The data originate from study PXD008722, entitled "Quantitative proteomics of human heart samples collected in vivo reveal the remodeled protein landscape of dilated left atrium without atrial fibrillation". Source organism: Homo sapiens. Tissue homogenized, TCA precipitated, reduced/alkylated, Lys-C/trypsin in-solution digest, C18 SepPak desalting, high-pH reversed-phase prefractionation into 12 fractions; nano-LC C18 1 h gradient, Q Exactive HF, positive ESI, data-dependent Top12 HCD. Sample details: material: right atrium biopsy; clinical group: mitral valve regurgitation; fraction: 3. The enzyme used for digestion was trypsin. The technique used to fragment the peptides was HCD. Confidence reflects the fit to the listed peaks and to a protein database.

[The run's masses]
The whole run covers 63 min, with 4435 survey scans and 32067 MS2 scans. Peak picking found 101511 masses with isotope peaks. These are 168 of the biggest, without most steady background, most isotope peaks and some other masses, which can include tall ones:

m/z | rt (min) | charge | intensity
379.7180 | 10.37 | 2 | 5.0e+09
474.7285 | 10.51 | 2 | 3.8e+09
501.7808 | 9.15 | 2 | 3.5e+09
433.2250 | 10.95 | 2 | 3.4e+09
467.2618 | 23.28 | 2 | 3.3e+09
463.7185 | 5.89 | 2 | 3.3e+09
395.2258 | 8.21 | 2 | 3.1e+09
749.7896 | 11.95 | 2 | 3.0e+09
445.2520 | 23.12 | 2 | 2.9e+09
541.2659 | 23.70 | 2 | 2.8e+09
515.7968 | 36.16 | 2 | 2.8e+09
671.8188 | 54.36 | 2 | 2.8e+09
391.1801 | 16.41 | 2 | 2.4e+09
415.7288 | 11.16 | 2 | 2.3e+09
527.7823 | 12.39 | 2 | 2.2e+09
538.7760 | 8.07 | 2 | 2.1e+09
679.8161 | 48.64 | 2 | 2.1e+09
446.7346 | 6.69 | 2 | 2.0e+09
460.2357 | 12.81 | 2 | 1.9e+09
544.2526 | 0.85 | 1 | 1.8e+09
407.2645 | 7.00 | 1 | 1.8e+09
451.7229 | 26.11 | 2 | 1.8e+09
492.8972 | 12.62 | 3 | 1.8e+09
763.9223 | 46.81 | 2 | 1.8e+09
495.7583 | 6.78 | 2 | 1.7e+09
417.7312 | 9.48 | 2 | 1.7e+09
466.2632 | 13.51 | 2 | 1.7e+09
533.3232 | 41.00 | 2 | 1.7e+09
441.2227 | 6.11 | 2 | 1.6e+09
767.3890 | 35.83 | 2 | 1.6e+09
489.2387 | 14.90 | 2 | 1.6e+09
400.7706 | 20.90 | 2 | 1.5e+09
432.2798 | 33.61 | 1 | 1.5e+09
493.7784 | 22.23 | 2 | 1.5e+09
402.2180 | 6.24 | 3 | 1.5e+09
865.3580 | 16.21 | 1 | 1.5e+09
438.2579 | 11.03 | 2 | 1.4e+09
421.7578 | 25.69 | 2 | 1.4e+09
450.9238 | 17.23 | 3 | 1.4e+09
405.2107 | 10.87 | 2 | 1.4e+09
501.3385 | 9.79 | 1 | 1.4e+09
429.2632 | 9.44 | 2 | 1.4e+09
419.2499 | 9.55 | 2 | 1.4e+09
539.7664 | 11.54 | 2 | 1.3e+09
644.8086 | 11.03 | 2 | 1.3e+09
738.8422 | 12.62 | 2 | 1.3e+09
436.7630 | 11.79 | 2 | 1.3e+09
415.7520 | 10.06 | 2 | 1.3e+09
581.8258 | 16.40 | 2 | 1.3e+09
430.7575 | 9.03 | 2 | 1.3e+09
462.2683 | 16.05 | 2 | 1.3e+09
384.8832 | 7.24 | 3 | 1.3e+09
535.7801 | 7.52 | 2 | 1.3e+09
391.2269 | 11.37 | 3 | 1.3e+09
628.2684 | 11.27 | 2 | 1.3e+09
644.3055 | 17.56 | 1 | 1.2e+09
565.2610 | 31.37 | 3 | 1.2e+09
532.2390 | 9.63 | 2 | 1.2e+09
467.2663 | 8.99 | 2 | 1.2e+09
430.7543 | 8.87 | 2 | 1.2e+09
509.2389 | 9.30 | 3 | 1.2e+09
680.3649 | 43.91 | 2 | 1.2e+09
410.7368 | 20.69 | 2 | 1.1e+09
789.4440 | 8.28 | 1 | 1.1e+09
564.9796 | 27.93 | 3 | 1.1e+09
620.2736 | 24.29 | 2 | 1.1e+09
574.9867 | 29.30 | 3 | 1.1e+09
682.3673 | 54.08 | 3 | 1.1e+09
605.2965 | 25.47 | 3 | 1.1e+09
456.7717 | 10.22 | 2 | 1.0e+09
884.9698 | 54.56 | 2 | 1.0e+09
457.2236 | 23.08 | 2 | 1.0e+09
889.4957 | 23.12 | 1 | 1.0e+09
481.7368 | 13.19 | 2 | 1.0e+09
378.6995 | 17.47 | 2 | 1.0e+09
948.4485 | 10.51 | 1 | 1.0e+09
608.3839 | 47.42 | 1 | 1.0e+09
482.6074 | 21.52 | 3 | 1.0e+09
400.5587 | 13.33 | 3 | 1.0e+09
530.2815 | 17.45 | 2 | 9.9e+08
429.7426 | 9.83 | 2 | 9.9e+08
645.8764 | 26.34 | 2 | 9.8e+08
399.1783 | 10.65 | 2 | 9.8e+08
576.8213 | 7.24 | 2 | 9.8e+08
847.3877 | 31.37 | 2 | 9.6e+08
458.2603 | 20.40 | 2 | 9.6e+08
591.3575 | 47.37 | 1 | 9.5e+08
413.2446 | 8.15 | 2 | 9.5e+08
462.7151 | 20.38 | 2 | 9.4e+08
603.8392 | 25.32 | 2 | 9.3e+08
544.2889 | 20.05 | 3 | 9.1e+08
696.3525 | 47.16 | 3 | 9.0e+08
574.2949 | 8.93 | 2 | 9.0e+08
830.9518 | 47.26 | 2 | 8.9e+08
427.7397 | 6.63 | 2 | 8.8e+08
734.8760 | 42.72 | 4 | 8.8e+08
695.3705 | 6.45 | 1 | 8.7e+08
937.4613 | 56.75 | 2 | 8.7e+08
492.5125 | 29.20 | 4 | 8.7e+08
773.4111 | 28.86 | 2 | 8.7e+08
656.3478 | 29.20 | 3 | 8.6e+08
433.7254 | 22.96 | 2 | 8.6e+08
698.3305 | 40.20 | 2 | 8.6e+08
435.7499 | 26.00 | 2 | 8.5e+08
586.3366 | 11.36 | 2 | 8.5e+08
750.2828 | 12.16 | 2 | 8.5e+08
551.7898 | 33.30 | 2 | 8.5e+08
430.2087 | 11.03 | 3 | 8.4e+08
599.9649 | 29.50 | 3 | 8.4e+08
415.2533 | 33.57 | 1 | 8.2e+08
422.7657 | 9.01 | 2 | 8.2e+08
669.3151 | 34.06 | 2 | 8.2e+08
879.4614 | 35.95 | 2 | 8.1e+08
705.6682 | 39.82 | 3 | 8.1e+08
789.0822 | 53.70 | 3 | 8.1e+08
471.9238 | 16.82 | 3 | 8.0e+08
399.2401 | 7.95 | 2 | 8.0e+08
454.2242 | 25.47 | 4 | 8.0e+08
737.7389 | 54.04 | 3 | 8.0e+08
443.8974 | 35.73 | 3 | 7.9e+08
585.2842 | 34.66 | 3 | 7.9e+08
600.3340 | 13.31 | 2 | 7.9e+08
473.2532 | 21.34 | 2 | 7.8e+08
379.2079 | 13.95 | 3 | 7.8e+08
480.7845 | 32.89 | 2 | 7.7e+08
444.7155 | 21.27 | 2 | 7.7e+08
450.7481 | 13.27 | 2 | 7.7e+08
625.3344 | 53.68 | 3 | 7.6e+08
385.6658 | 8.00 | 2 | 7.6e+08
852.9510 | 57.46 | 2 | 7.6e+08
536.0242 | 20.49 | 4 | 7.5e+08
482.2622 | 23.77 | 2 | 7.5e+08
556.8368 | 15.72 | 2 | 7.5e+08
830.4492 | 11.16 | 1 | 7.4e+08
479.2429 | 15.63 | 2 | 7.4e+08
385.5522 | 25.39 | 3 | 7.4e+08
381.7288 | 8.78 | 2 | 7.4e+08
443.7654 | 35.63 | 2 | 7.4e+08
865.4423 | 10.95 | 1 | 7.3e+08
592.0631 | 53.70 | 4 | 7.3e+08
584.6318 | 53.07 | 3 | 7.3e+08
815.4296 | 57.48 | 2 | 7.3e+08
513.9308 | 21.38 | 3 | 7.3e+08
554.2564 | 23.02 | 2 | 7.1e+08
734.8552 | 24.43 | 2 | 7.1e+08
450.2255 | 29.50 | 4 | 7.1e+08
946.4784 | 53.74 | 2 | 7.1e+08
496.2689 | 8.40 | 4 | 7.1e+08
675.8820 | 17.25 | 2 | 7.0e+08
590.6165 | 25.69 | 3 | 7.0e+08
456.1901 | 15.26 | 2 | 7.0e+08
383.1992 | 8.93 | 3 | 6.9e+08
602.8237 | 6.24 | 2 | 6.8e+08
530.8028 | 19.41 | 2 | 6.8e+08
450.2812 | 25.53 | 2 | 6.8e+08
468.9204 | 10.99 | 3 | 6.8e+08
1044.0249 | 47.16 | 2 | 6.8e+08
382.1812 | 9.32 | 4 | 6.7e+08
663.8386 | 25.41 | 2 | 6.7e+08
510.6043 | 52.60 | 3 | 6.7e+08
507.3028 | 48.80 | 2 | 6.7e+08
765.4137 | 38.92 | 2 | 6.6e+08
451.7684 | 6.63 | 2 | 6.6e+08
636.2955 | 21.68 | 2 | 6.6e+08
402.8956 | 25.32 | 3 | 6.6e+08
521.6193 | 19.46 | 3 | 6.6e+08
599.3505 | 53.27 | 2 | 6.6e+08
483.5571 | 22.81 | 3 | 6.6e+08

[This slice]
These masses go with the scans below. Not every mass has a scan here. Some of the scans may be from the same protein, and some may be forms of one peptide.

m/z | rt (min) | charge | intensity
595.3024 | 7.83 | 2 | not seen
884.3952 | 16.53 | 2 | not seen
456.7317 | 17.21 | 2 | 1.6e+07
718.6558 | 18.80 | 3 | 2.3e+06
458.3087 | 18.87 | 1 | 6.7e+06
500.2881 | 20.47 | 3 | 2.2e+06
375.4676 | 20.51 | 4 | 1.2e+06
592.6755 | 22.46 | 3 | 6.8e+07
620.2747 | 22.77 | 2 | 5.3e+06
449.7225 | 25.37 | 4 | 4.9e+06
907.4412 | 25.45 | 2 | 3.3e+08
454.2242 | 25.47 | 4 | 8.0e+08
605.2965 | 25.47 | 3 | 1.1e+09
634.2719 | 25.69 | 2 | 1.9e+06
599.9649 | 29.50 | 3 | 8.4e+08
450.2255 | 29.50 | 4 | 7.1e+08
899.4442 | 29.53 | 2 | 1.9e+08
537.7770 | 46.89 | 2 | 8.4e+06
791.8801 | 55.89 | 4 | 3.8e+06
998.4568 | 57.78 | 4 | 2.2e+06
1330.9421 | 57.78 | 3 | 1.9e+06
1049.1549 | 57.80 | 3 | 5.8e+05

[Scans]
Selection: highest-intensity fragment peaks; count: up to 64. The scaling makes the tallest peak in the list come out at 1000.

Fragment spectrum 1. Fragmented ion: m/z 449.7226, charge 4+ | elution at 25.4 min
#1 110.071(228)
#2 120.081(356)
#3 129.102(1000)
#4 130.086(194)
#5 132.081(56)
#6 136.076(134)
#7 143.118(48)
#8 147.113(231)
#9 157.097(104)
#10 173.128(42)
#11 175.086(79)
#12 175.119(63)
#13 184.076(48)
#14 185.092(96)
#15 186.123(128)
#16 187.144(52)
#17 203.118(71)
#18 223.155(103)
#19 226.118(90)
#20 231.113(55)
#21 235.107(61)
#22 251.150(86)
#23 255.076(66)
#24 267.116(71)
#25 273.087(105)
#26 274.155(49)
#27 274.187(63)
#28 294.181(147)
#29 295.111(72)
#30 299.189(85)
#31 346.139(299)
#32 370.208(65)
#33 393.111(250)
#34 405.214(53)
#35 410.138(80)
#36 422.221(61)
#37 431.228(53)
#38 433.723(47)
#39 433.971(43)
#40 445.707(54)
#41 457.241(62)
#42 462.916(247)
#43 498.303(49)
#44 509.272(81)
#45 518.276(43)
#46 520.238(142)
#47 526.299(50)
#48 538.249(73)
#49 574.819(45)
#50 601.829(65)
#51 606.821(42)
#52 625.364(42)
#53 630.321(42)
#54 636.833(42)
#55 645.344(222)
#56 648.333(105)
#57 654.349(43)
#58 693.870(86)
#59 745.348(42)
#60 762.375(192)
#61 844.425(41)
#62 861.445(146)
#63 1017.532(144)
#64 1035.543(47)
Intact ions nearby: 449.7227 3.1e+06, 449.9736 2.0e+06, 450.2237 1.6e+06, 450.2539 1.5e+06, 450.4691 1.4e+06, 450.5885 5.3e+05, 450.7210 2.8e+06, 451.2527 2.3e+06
Fragment assignments: no assignments
Peptide candidates: unknown

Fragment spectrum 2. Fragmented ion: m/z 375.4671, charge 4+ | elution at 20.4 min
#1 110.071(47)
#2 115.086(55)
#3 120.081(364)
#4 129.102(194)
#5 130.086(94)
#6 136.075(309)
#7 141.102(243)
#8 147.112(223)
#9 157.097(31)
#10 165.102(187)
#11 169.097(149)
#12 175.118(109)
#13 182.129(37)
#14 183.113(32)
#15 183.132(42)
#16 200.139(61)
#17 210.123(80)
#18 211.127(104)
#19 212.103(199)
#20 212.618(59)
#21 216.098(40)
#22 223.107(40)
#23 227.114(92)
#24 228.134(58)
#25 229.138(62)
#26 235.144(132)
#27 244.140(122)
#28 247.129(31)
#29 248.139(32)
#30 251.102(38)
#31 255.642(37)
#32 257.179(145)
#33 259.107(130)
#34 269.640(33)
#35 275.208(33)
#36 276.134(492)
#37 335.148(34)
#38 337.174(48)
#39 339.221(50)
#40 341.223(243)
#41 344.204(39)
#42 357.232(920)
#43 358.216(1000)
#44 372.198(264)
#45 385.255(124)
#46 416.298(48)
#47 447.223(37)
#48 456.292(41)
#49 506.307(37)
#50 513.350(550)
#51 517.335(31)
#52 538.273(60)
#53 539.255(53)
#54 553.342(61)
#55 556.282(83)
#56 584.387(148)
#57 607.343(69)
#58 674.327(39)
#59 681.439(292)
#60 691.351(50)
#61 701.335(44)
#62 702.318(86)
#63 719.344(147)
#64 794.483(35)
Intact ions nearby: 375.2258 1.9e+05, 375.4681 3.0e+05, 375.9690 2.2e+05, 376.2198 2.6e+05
Fragment assignments: 129.102 y1-H2O+; 130.086 y1-NH3+; 136.075 Y immonium; 147.112 y1+; 200.139 y3-NH3++; 227.114 b2-NH3+; 244.140 b2+; 257.179 y4++; 269.640 b5-H2O++; 341.223 y6++; 344.204 y9+++; 372.198 b3+; 416.298 y3+; 447.223 int. PSYV; 513.350 y4+; 538.273 b5-H2O+; 539.255 b5-NH3+; 556.282 b5+; 584.387 y5+; 681.439 y6+; 691.351 a6+; 701.335 b6-H2O+; 702.318 b6-NH3+; 719.344 b6+
Peptide candidates:
  SRQPSYVPAPLRK 0.99
Source protein: LIM domain only protein 7 (LMO7, Q8WWI1)

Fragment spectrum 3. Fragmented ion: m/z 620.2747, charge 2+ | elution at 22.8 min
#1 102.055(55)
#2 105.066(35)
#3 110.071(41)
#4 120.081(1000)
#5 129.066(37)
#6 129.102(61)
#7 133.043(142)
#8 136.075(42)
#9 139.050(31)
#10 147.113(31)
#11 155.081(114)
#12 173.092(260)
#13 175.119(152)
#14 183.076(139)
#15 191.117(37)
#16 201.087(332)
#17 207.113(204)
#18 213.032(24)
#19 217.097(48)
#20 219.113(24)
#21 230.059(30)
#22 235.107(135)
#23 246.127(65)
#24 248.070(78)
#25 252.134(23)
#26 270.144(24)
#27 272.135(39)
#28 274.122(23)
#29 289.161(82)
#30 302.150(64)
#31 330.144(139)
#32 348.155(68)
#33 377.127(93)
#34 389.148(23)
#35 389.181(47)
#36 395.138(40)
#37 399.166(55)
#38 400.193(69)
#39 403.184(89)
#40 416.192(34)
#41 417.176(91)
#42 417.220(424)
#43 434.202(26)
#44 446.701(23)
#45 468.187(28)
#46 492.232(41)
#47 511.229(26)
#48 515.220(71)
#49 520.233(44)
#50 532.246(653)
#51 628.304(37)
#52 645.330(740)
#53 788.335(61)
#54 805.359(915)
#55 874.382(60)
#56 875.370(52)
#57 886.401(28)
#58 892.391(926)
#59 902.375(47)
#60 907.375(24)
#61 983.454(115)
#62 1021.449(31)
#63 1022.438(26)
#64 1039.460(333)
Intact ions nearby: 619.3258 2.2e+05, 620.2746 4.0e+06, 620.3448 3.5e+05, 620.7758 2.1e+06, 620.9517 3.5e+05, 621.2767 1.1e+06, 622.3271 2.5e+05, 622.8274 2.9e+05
Fragment assignments: 102.055 a1+; 120.081 F immonium; 133.043 C(cam) immonium; 173.092 a2+; 175.119 y1+; 183.076 b2-H2O+; 191.117 int. AF-CO; 201.087 b2+; 207.113 int. FS-CO; 217.097 int. FS-H2O; 219.113 int. AF; 230.059 int. SC(cam)-H2O; 235.107 int. FS; 246.127 int. C(cam)I-CO; 248.070 int. SC(cam); 272.135 y2-NH3+; 274.122 int. C(cam)I; 289.161 y2+; 330.144 b3-H2O+; 348.155 b3+; 377.127 int. FSC(cam)-H2O; 389.148 int. C(cam)ID; 395.138 int. FSC(cam); 400.193 y3-NH3+; 403.184 y6++; 417.176 b4-H2O+; 417.220 y3+; 446.701 y7++; 511.229 y8-H2O++; 515.220 y4-NH3+; 520.233 y8++; 532.246 y4+; 628.304 y5-NH3+; 645.330 y5+; 788.335 y6-NH3+; 805.359 y6+; 874.382 y7-H2O+; 875.370 y7-NH3+; 892.391 y7+; 1021.449 y8-H2O+; 1022.438 y8-NH3+; 1039.460 y8+
Peptide candidates:
  EAFSC(cam)IDQNR 0.99
Source protein: Myosin regulatory light chain 2, atrial isoform (MYL7, Q01449)

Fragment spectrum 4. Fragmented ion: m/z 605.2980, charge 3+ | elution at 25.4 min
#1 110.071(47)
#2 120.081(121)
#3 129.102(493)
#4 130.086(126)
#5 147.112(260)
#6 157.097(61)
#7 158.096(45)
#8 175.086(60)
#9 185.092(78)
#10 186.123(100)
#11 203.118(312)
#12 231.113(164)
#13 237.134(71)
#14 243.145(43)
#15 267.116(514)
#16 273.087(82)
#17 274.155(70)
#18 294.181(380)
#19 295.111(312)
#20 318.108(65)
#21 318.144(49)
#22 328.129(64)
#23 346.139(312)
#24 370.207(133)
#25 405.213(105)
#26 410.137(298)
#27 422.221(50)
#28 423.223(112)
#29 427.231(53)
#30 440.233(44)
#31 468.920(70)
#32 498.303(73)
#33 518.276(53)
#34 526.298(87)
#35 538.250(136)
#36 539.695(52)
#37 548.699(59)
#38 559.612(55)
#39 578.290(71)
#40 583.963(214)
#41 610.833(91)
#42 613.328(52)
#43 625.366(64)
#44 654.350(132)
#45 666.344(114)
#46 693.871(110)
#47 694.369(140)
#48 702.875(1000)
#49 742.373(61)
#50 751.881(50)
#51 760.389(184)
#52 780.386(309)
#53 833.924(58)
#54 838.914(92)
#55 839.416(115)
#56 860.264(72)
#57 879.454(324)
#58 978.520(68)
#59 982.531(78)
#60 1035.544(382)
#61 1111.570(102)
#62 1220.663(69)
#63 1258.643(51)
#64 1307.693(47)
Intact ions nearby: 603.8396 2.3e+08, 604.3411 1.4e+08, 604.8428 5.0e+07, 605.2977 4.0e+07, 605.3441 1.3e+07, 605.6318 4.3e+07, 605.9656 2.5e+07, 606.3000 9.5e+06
Fragment assignments: 120.081 F immonium; 129.102 y1-H2O+; 130.086 y1-NH3+; 147.112 y1+; 157.097 int. GV; 185.092 int. PS; 186.123 int. GK; 231.113 b2-CH4SO+; 243.145 int. NK; 267.116 a2+; 294.181 y2+; 295.111 b2+; 346.139 b3-CH4SO+; 370.207 int. PSGK; 405.213 y3-H2O+; 410.137 b3+; 423.223 y3+; 427.231 int. PSGKG; 440.233 y7++; 468.920 y13+++; 518.276 y9++; 526.298 int. PSGKGV; 538.250 y4+; 583.963 parent-CH4SO+++; 610.833 y11++; 654.350 y12++; 666.344 y5+; 693.871 y13-H2O++; 694.369 y13-NH3++; 702.875 y13++; 751.881 y14-NH3++; 760.389 y14++; 780.386 y6+; 833.924 y15++; 879.454 y7+; 978.520 y8+; 1035.544 y9+; 1220.663 y11+; 1307.693 y12+
Peptide candidates:
  M(ox)FDPSGKGVVNKDEFK 0.99
Source protein: Myosin regulatory light chain 2, atrial isoform (MYL7, Q01449)

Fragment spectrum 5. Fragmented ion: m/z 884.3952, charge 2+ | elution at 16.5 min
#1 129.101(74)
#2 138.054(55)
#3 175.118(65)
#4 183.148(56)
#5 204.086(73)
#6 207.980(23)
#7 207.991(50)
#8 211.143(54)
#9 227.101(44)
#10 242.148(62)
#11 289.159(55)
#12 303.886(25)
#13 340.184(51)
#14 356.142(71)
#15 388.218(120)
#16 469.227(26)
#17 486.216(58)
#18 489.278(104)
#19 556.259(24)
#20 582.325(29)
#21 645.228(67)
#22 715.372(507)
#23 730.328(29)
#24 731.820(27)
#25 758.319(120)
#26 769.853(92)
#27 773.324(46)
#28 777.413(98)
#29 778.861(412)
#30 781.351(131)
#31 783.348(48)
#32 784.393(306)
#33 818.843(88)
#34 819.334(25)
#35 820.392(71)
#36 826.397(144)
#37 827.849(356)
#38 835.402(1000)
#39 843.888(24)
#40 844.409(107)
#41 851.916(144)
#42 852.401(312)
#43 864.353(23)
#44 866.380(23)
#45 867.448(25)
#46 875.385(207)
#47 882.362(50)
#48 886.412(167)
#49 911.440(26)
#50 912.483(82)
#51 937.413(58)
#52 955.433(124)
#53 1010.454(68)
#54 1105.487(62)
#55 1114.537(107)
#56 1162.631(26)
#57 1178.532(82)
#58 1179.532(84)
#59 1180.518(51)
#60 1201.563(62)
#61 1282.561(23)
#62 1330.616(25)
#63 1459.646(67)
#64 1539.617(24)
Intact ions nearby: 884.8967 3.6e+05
Fragment assignments: 175.118 y1+; 183.148 a2+; 211.143 b2+; 227.101 int. PE; 289.159 y2+; 340.184 b3+; 356.142 int. PEE; 469.227 b4+; 489.278 y4+; 556.259 b5+; 645.228 int. PEESSD; 715.372 y6+; 730.328 y13-H3PO4++; 758.319 b7+; 778.861 y14-H3PO4++; 784.393 y7-H3PO4+; 818.843 y14-H2O++; 819.334 y14-NH3++; 827.849 y14++; 835.402 parent-H3PO4++; 864.353 y7-H2O+; 875.385 parent-H2O++; 882.362 y7+; 886.412 b8+; 912.483 y8-H3PO4+; 955.433 b9-H3PO4+; 1010.454 y8+; 1114.537 y10-H3PO4+; 1201.563 y11-H3PO4+; 1282.561 b12-H3PO4+; 1330.616 y12-H3PO4+; 1459.646 y13-H3PO4+; 1539.617 y13-H2O+
Peptide candidates:
  IPEESSDKS(ph)PETVNR 0.99
Source protein: Muscular LMNA-interacting protein (MLIP, Q5VWP3)

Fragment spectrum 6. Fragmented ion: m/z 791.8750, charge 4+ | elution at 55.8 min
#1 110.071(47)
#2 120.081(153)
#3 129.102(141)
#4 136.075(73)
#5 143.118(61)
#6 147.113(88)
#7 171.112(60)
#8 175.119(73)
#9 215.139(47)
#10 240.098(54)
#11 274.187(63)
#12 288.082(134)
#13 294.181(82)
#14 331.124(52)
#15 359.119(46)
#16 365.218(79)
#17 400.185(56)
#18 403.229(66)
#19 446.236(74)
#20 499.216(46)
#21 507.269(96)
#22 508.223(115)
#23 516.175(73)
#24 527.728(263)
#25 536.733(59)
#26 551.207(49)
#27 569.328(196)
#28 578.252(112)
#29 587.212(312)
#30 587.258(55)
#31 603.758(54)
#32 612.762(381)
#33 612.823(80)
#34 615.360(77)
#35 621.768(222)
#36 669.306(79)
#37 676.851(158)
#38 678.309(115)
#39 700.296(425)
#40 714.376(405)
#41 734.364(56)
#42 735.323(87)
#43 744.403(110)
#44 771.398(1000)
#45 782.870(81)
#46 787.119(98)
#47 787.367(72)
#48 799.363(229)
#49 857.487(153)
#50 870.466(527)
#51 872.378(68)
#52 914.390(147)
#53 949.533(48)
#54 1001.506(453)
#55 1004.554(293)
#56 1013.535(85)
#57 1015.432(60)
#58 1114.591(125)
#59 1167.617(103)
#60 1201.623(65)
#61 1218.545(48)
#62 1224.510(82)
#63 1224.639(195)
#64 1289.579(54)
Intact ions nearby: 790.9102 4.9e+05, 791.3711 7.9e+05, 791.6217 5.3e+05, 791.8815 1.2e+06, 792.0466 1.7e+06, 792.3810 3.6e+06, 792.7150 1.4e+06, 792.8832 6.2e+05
Fragment assignments: 110.071 H immonium; 175.119 y1+; 240.098 b2-NH3+; 446.236 y4+; 536.733 y10-H2O++; 735.323 y7+; 787.119 parent-NH3++++; 787.367 parent-NH3++++ 13C; 872.378 y8+; 1289.579 b11+
Peptide candidates:
  QQTEELC(cam)ATIDKVLQDSLSMHSSDSPSR picked at isotope +2 0.60
Source protein: Muscular LMNA-interacting protein (MLIP, Q5VWP3), if the peptide is right

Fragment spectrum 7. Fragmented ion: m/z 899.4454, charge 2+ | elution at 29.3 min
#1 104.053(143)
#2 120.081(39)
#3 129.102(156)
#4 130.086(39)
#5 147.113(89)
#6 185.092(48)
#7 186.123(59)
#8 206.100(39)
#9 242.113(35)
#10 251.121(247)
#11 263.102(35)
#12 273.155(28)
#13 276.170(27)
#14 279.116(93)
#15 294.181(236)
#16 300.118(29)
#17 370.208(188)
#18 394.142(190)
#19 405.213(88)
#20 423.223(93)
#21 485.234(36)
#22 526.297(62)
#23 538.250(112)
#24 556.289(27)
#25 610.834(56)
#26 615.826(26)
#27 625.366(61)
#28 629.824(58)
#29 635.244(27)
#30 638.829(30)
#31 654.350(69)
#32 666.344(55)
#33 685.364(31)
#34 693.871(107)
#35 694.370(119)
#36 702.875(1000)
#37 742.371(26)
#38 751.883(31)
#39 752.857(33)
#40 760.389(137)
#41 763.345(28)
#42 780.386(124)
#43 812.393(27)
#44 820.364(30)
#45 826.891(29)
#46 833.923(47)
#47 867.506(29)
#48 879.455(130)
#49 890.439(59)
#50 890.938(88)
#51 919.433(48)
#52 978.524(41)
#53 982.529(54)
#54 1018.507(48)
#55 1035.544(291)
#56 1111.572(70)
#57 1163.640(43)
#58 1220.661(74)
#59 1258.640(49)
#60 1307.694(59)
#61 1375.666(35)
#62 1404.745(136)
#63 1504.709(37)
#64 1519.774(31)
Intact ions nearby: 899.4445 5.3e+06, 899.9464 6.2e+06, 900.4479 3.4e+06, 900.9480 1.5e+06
Relative to scan 4, this peptide measures about 16.00 Da lighter. Recurring here: scan 4's y9+, y11+, y11++, y12+, y12++, y13++, y14++ and y15++. Shifted by that mass: that scan's b2+ to 279.116, b3+ to 394.142.
Fragment assignments: 104.053 M immonium; 120.081 F immonium; 129.102 y1-H2O+; 130.086 y1-NH3+; 147.113 y1+; 185.092 int. PS; 186.123 int. GK; 242.113 int. PSG; 251.121 a2+; 263.102 int. FD; 273.155 int. SGK; 276.170 y2-H2O+; 279.116 b2+; 294.181 y2+; 300.118 int. DPS; 370.208 int. PSGK; 394.142 b3+; 405.213 y3-H2O+; 423.223 y3+; 526.297 int. PSGKGV; 538.250 y4+; 610.834 y11++; 635.244 b6+; 654.350 y12++; 666.344 y5+; 693.871 y13-H2O++; 694.370 y13-NH3++; 702.875 y13++; 751.883 y14-NH3++; 752.857 b14++; 760.389 y14++; 763.345 b7+; 780.386 y6+; 820.364 b8+; 833.923 y15++; 879.455 y7+; 890.439 parent-H2O++; 890.938 parent-NH3++; 919.433 b9+; 978.524 y8+; 1018.507 b10+; 1035.544 y9+; 1163.640 y10+; 1220.661 y11+; 1307.694 y12+; 1375.666 b13+; 1404.745 y13+; 1504.709 b14+; 1519.774 y14+
Peptide candidates:
  MFDPSGKGVVNKDEFK 0.99
Source protein: Myosin regulatory light chain 2, atrial isoform (MYL7, Q01449)

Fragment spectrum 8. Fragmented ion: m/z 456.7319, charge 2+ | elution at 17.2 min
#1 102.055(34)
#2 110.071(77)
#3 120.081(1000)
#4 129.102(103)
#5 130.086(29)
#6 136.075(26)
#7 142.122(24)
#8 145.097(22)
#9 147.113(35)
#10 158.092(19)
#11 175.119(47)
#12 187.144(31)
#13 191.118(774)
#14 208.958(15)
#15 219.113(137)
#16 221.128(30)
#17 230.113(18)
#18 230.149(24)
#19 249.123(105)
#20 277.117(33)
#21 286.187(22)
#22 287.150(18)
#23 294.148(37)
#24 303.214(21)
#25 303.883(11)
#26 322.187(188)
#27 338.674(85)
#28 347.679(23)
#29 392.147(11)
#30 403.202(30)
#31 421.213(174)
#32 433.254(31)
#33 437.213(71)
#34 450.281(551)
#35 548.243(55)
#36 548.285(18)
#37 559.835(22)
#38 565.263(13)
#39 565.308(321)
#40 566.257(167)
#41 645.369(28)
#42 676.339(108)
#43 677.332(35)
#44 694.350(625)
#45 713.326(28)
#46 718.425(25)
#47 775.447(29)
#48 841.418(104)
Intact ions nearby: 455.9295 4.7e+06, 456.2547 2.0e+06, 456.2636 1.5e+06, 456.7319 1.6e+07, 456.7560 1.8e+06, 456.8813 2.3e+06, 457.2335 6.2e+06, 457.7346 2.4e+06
Fragment assignments: 102.055 E immonium; 120.081 F immonium; 129.102 y1-H2O+; 130.086 y1-NH3+; 147.113 y1+; 191.118 a2+; 219.113 b2+; 249.123 int. FE-CO; 277.117 int. FE; 286.187 y2-NH3+; 303.214 y2+; 338.674 y5-H2O++; 347.679 y5++; 392.147 int. FED; 421.213 y6++; 433.254 y3-NH3+; 450.281 y3+; 548.243 int. EDFR; 548.285 y4-NH3+; 565.308 y4+; 676.339 y5-H2O+; 694.350 y5+; 841.418 y6+
Peptide candidates:
  AFEDFRK 0.99
Source protein: LIM domain only protein 7 (LMO7, Q8WWI1)

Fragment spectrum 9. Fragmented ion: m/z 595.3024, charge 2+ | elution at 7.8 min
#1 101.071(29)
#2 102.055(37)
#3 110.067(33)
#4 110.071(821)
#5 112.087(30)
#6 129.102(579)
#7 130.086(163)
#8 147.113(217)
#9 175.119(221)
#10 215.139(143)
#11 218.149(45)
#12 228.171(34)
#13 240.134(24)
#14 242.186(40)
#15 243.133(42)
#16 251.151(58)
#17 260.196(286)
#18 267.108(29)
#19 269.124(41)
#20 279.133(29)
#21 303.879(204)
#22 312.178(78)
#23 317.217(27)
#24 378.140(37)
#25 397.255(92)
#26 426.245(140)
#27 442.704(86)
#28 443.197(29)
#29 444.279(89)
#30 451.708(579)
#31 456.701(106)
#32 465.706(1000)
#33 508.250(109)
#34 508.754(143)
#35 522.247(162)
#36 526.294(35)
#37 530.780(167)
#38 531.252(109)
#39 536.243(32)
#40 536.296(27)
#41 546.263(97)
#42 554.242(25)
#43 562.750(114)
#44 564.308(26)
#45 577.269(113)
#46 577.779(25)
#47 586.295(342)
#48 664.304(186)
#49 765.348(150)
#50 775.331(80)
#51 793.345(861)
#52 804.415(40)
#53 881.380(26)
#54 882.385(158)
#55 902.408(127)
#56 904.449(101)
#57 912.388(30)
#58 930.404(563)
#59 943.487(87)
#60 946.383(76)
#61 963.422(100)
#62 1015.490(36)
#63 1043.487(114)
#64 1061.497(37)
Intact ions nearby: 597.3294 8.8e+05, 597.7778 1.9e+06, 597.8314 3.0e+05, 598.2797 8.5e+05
Fragment assignments: 101.071 Q immonium; 102.055 a1+; 110.071 H immonium; 112.087 R-NH3 immonium; 129.102 y1-H2O+; 130.086 y1-NH3+; 147.113 y1+; 242.186 y2-H2O+; 251.151 int. HL; 260.196 y2+; 267.108 int. EH; 269.124 b2-NH3+; 397.255 y3+; 456.701 b7-H2O++; 465.706 b7++; 508.250 a4+; 522.247 b8++; 526.294 y4+; 530.780 y8++; 536.243 b4+; 586.295 parent-H2O++; 664.304 b5+; 765.348 a6+; 775.331 b6-H2O+; 793.345 b6+; 902.408 a7+; 904.449 y7+; 912.388 b7-H2O+; 930.404 b7+; 1015.490 a8+; 1043.487 b8+
Peptide candidates:
  ERSYQEHLK 0.99
Source protein: Guanylate-binding protein 1 (GBP1, P32455)

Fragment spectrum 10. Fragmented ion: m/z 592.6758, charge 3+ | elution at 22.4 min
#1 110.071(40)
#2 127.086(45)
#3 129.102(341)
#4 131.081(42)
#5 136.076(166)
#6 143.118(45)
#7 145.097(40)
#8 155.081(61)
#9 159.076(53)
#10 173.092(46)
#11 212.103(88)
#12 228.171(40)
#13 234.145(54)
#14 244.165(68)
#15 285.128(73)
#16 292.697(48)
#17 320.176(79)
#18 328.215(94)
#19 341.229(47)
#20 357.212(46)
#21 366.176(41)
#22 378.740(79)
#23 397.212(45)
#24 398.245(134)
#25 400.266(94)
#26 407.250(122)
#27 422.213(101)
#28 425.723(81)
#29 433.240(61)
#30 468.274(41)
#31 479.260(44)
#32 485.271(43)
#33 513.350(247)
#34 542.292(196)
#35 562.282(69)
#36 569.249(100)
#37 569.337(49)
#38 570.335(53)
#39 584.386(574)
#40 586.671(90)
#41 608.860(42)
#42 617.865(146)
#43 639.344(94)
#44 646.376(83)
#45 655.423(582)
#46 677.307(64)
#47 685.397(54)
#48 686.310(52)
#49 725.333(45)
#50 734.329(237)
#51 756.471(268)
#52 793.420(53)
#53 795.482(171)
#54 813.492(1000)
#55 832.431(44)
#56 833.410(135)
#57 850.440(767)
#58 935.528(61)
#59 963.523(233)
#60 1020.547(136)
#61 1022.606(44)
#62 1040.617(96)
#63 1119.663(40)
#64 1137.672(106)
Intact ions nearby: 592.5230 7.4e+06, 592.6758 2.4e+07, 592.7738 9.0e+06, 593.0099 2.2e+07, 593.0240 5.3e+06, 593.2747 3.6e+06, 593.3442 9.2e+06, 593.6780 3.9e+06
Fragment assignments: 127.086 int. GP-CO; 129.102 y1-H2O+; 131.081 int. GT-CO; 145.097 int. TA-CO; 155.081 int. GP; 159.076 int. GT; 173.092 int. TA; 212.103 int. PGG; 228.171 b2+; 244.165 y2+; 292.697 y5++; 320.176 b6++; 328.215 y6++; 341.229 int. AVR(me); 357.212 b3+; 378.740 y7++; 397.212 b8++; 398.245 y8-H2O++; 407.250 y8++; 425.723 b9++; 479.260 int. PPGGIG; 485.271 b4+; 513.350 y4+; 542.292 b5+; 569.337 y12++; 584.386 y5+; 586.671 parent-H2O+++; 608.860 y13-H2O++; 617.865 y13++; 639.344 b6+; 646.376 y14++; 655.423 y6+; 756.471 y7+; 793.420 b8+; 795.482 y8-H2O+; 813.492 y8+; 832.431 b9-H2O+; 833.410 b9-NH3+; 850.440 b9+; 935.528 a10+; 963.523 b10+; 1020.547 b11+; 1022.606 y11-H2O+; 1040.617 y11+; 1119.663 y12-H2O+; 1137.672 y12+
Peptide candidates:
  KVEQGPPGGIGTAAVR(me)PK 0.70
Source protein: Muscular LMNA-interacting protein (MLIP, Q5VWP3), if the peptide is right

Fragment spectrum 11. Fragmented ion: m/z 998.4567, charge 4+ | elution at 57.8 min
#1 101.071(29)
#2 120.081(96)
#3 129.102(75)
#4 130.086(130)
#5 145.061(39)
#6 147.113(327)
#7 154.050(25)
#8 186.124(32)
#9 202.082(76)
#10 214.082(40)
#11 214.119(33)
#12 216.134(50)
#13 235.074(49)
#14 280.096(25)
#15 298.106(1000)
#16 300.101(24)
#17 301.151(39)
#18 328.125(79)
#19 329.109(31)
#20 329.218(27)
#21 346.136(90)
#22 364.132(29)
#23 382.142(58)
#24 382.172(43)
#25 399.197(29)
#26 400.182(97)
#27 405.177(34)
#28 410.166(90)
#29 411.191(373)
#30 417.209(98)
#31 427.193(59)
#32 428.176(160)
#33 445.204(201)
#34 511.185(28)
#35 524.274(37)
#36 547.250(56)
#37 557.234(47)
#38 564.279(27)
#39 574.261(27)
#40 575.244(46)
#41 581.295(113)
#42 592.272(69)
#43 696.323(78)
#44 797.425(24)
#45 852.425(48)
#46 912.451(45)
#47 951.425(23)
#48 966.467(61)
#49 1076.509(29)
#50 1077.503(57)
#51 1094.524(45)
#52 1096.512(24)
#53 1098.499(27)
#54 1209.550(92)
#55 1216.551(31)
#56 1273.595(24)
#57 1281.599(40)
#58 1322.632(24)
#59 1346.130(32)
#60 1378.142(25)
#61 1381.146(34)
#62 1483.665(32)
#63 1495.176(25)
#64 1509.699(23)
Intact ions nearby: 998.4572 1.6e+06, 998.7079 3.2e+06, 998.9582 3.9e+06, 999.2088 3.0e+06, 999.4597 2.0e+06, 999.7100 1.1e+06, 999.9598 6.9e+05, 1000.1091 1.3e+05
Fragment assignments: 101.071 Q immonium; 120.081 F immonium; 129.102 y1-H2O+; 130.086 y1-NH3+; 145.061 b2+; 147.113 y1+; 186.124 int. NV-CO; 202.082 int. SN; 214.082 b3-H2O+; 214.119 int. NV; 235.074 int. SM(ox); 280.096 y2-H2O+; 298.106 y2+; 301.151 int. SNV; 328.125 b4-H2O+; 329.109 b4-NH3+; 346.136 b4+; 364.132 int. FSM(ox)-H2O; 382.142 int. FSM(ox); 405.177 int. FEQ; 411.191 y3+; 417.209 a5+; 427.193 b5-H2O+; 428.176 b5-NH3+; 445.204 b5+; 511.185 int. SM(ox)FE; 524.274 y4+; 564.279 a6+; 574.261 b6-H2O+; 575.244 b6-NH3+; 581.295 y5+; 592.272 b6+; 696.323 y6+; 852.425 y7+; 966.467 y8+; 1076.509 y9-H2O+; 1077.503 y9-NH3+; 1094.524 y9+; 1096.512 y18++; 1209.550 y10+; 1216.551 y20-NH3++; 1281.599 y21++; 1322.632 y11+; 1381.146 y23++; 1509.699 y25++
Peptide candidates:
  GSSNVFSM(ox)FEQAQIQEFKEAFSC(cam)IDQNRDGIIC(triox)K 0.90
Source protein: Myosin regulatory light chain 2, atrial isoform (MYL7, Q01449)

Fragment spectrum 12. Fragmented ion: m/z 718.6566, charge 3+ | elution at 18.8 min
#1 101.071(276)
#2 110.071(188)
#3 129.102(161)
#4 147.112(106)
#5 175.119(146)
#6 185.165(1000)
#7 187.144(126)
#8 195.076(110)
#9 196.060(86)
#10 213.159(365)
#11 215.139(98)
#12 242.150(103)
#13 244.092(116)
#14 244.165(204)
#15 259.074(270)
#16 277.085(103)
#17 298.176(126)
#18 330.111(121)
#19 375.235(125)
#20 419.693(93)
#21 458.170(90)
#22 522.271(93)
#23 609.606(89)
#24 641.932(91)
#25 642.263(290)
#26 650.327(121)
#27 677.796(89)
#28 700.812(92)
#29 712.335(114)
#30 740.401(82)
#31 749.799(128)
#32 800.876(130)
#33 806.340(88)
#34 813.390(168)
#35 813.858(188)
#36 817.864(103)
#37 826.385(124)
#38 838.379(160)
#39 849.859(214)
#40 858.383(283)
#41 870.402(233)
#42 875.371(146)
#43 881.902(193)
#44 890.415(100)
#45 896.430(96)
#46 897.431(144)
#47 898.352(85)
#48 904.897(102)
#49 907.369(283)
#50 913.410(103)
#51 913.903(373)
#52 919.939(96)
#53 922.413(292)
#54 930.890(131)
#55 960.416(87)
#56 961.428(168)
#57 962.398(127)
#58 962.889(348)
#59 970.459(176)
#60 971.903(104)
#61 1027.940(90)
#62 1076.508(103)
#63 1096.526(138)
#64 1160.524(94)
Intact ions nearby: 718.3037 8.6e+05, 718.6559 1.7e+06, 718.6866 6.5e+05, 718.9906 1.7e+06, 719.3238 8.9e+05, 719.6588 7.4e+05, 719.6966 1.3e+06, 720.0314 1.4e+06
Fragment assignments: 101.071 Q immonium; 110.071 H immonium; 129.102 y1-H2O+; 147.112 y1+; 185.165 a2+; 213.159 b2+; 242.150 int. LQ; 244.092 int. QD; 244.165 y2+; 419.693 y7++; 700.812 y13-H3PO4++; 740.401 y7-H3PO4+; 749.799 y13++; 800.876 y15-H3PO4++; 806.340 y14++; 817.864 y15-CH4SO++; 838.379 y7+; 849.859 y15++; 858.383 y16-H3PO4++; 875.371 y16-CH4SO++; 890.415 b8+; 907.369 y16++; 922.413 y17-H3PO4++; 962.398 y17-H2O++; 962.889 y17-NH3++; 1027.940 y18++
Peptide candidates:
  VLQDSLSM(ox)HSSDSPSRS(ph)PK 0.45
  VLQDSLSM(ox)HSSDS(ph)PSRSPK 0.35
  VLQDSLSM(ox)HSSDSPS(ph)RSPK 0.15
The fragments leave the site open.
Source protein: Muscular LMNA-interacting protein (MLIP, Q5VWP3)

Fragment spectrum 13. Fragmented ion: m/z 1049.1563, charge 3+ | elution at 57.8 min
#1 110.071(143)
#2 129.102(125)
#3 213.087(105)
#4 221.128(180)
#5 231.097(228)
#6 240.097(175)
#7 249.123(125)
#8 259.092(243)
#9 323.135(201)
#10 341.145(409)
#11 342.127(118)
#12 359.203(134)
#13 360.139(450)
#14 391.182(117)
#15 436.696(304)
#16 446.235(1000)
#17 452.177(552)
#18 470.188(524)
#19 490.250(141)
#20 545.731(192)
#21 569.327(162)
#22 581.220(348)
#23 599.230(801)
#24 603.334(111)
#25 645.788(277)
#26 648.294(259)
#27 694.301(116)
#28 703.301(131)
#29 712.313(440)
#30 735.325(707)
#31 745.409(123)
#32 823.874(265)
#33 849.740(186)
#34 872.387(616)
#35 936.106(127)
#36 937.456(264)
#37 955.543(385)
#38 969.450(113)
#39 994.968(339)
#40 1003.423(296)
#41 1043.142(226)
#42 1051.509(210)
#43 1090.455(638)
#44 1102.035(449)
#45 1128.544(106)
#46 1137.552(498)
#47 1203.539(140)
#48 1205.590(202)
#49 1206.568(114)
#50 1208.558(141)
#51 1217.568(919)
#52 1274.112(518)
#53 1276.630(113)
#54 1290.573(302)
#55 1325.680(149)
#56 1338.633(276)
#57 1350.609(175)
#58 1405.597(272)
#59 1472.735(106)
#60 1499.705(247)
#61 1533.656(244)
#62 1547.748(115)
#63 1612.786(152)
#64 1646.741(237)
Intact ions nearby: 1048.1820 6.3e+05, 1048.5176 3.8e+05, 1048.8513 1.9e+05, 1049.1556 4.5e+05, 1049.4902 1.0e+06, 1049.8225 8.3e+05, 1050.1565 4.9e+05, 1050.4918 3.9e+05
Fragment assignments: 110.071 H immonium; 213.087 int. TE-H2O; 231.097 int. TE; 240.097 b2+; 259.092 int. EE; 323.135 b3-H2O+; 341.145 b3+; 342.127 int. TEE-H2O; 359.203 y3+; 360.139 int. TEE; 436.696 y8++; 446.235 y4+; 452.177 b4-H2O+; 470.188 b4+; 545.731 y10++; 581.220 b5-H2O+; 599.230 b5+; 645.788 y12++; 648.294 y6+; 694.301 b6-H2O+; 703.301 y13++; 712.313 b6+; 735.325 y7+; 823.874 y15++; 872.387 y8+; 937.456 y17++; 969.450 y26+++; 994.968 y18++; 1003.423 y9+; 1043.142 parent-H2O+++; 1051.509 y19++; 1090.455 y10+; 1102.035 y20++; 1203.539 y11+; 1208.558 y22-H2O++; 1217.568 y22++; 1274.112 y23++; 1290.573 y12+; 1338.633 y24++; 1350.609 b24++; 1405.597 y13+; 1499.705 b13+; 1533.656 y14+; 1612.786 b14+; 1646.741 y15+
Peptide candidates:
  (pyro)-QQTEELC(cam)ATIDKVLQDSLSMHSSDSPSR 0.99
Source protein: Muscular LMNA-interacting protein (MLIP, Q5VWP3)

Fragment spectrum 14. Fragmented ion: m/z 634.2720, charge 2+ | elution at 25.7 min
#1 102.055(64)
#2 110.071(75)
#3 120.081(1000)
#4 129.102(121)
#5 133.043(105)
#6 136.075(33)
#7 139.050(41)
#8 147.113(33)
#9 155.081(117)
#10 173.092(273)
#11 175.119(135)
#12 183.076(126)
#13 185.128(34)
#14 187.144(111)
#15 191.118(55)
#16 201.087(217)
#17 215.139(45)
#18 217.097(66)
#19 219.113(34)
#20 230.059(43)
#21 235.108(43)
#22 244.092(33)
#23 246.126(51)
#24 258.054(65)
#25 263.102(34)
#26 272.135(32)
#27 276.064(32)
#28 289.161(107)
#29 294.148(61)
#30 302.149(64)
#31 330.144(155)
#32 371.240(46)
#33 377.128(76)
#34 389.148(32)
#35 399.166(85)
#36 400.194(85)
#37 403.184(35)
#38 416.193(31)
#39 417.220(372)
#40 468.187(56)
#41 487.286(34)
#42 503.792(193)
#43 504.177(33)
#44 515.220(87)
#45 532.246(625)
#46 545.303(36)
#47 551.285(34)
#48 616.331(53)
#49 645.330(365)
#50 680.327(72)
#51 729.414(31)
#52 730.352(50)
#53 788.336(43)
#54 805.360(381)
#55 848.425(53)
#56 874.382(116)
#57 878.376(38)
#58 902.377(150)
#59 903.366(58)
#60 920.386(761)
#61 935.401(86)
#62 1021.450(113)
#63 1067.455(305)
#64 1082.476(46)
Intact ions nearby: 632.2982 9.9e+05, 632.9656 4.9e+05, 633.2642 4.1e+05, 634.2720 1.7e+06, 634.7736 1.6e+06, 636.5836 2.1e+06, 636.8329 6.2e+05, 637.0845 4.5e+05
Against scan 3, the neutral mass is about 27.99 Da heavier. Shared peaks include scan 3's b2+, y1+, y2+, y3+, y4+, y5+, y6+ and y6++. Shifted by that mass: that scan's y7+ to 920.386, y8+ to 1067.455.
Fragment assignments: 102.055 a1+; 120.081 F immonium; 133.043 C(cam) immonium; 173.092 a2+; 175.119 y1+; 183.076 b2-H2O+; 191.118 int. AF-CO; 201.087 b2+; 219.113 int. AF; 235.108 int. FS(fo)-CO; 244.092 int. DQ; 258.054 int. S(fo)C(cam)-H2O; 263.102 int. FS(fo); 272.135 y2-NH3+; 276.064 int. S(fo)C(cam); 289.161 y2+; 330.144 b3-H2O+; 389.148 int. S(fo)C(cam)I; 400.194 y3-NH3+; 403.184 y6++; 417.220 y3+; 504.177 int. S(fo)C(cam)ID; 515.220 y4-NH3+; 532.246 y4+; 645.330 y5+; 788.336 y6-NH3+; 805.360 y6+; 902.377 y7-H2O+; 903.366 y7-NH3+; 920.386 y7+; 1067.455 y8+
Peptide candidates:
  EAFS(fo)C(cam)IDQNR 0.90
Source protein: Myosin regulatory light chain 2, atrial isoform (MYL7, Q01449)

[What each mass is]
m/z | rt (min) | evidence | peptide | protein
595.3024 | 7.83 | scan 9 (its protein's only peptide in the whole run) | ERSYQEHLK | GBP1 (rests on one peptide)
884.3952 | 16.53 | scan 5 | IPEESSDKS(ph)PETVNR | MLIP
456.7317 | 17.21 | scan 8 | AFEDFRK | LMO7
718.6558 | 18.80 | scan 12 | VLQDSLSM(ox)HSSDSPSRS(ph)PK (site uncertain) | MLIP
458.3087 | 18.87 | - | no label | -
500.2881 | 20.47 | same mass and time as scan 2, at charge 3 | SRQPSYVPAPLRK | LMO7
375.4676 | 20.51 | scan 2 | SRQPSYVPAPLRK | LMO7
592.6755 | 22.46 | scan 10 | KVEQGPPGGIGTAAVR(me)PK (uncertain) | MLIP, if the peptide is right
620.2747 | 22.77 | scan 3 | EAFSC(cam)IDQNR | MYL7
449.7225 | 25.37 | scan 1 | no label | -
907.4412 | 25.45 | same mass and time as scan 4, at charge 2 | M(ox)FDPSGKGVVNKDEFK | MYL7
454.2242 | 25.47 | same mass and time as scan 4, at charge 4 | M(ox)FDPSGKGVVNKDEFK | MYL7
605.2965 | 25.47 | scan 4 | M(ox)FDPSGKGVVNKDEFK | MYL7
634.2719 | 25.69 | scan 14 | EAFS(fo)C(cam)IDQNR | MYL7
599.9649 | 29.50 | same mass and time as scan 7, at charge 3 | MFDPSGKGVVNKDEFK | MYL7
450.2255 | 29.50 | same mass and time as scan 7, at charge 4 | MFDPSGKGVVNKDEFK | MYL7
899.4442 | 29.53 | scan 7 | MFDPSGKGVVNKDEFK | MYL7
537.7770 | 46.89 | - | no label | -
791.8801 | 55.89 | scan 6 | QQTEELC(cam)ATIDKVLQDSLSMHSSDSPSR picked at isotope +2 (uncertain) | MLIP, if the peptide is right
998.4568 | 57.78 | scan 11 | GSSNVFSM(ox)FEQAQIQEFKEAFSC(cam)IDQNRDGIIC(triox)K | MYL7
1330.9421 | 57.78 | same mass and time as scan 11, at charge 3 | GSSNVFSM(ox)FEQAQIQEFKEAFSC(cam)IDQNRDGIIC(triox)K | MYL7
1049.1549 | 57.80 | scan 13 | (pyro)-QQTEELC(cam)ATIDKVLQDSLSMHSSDSPSR | MLIP

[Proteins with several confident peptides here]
- Scans 2 and 8: 2 peptides of LIM domain only protein 7 (LMO7, Q8WWI1). These scans cover residues 318-330 and 532-538 of its 1683 residues.
- Scans 3, 4, 7, 11 and 14: 3 peptides of Myosin regulatory light chain 2, atrial isoform (MYL7, Q01449). These scans cover residues 21-54 and 113-128 of its 175 residues.
- Scans 5, 12 and 13: 3 peptides of Muscular LMNA-interacting protein (MLIP, Q5VWP3). These scans cover residues 70-84 and 794-824 of its 993 residues. Scans 6 and 10 may belong here too.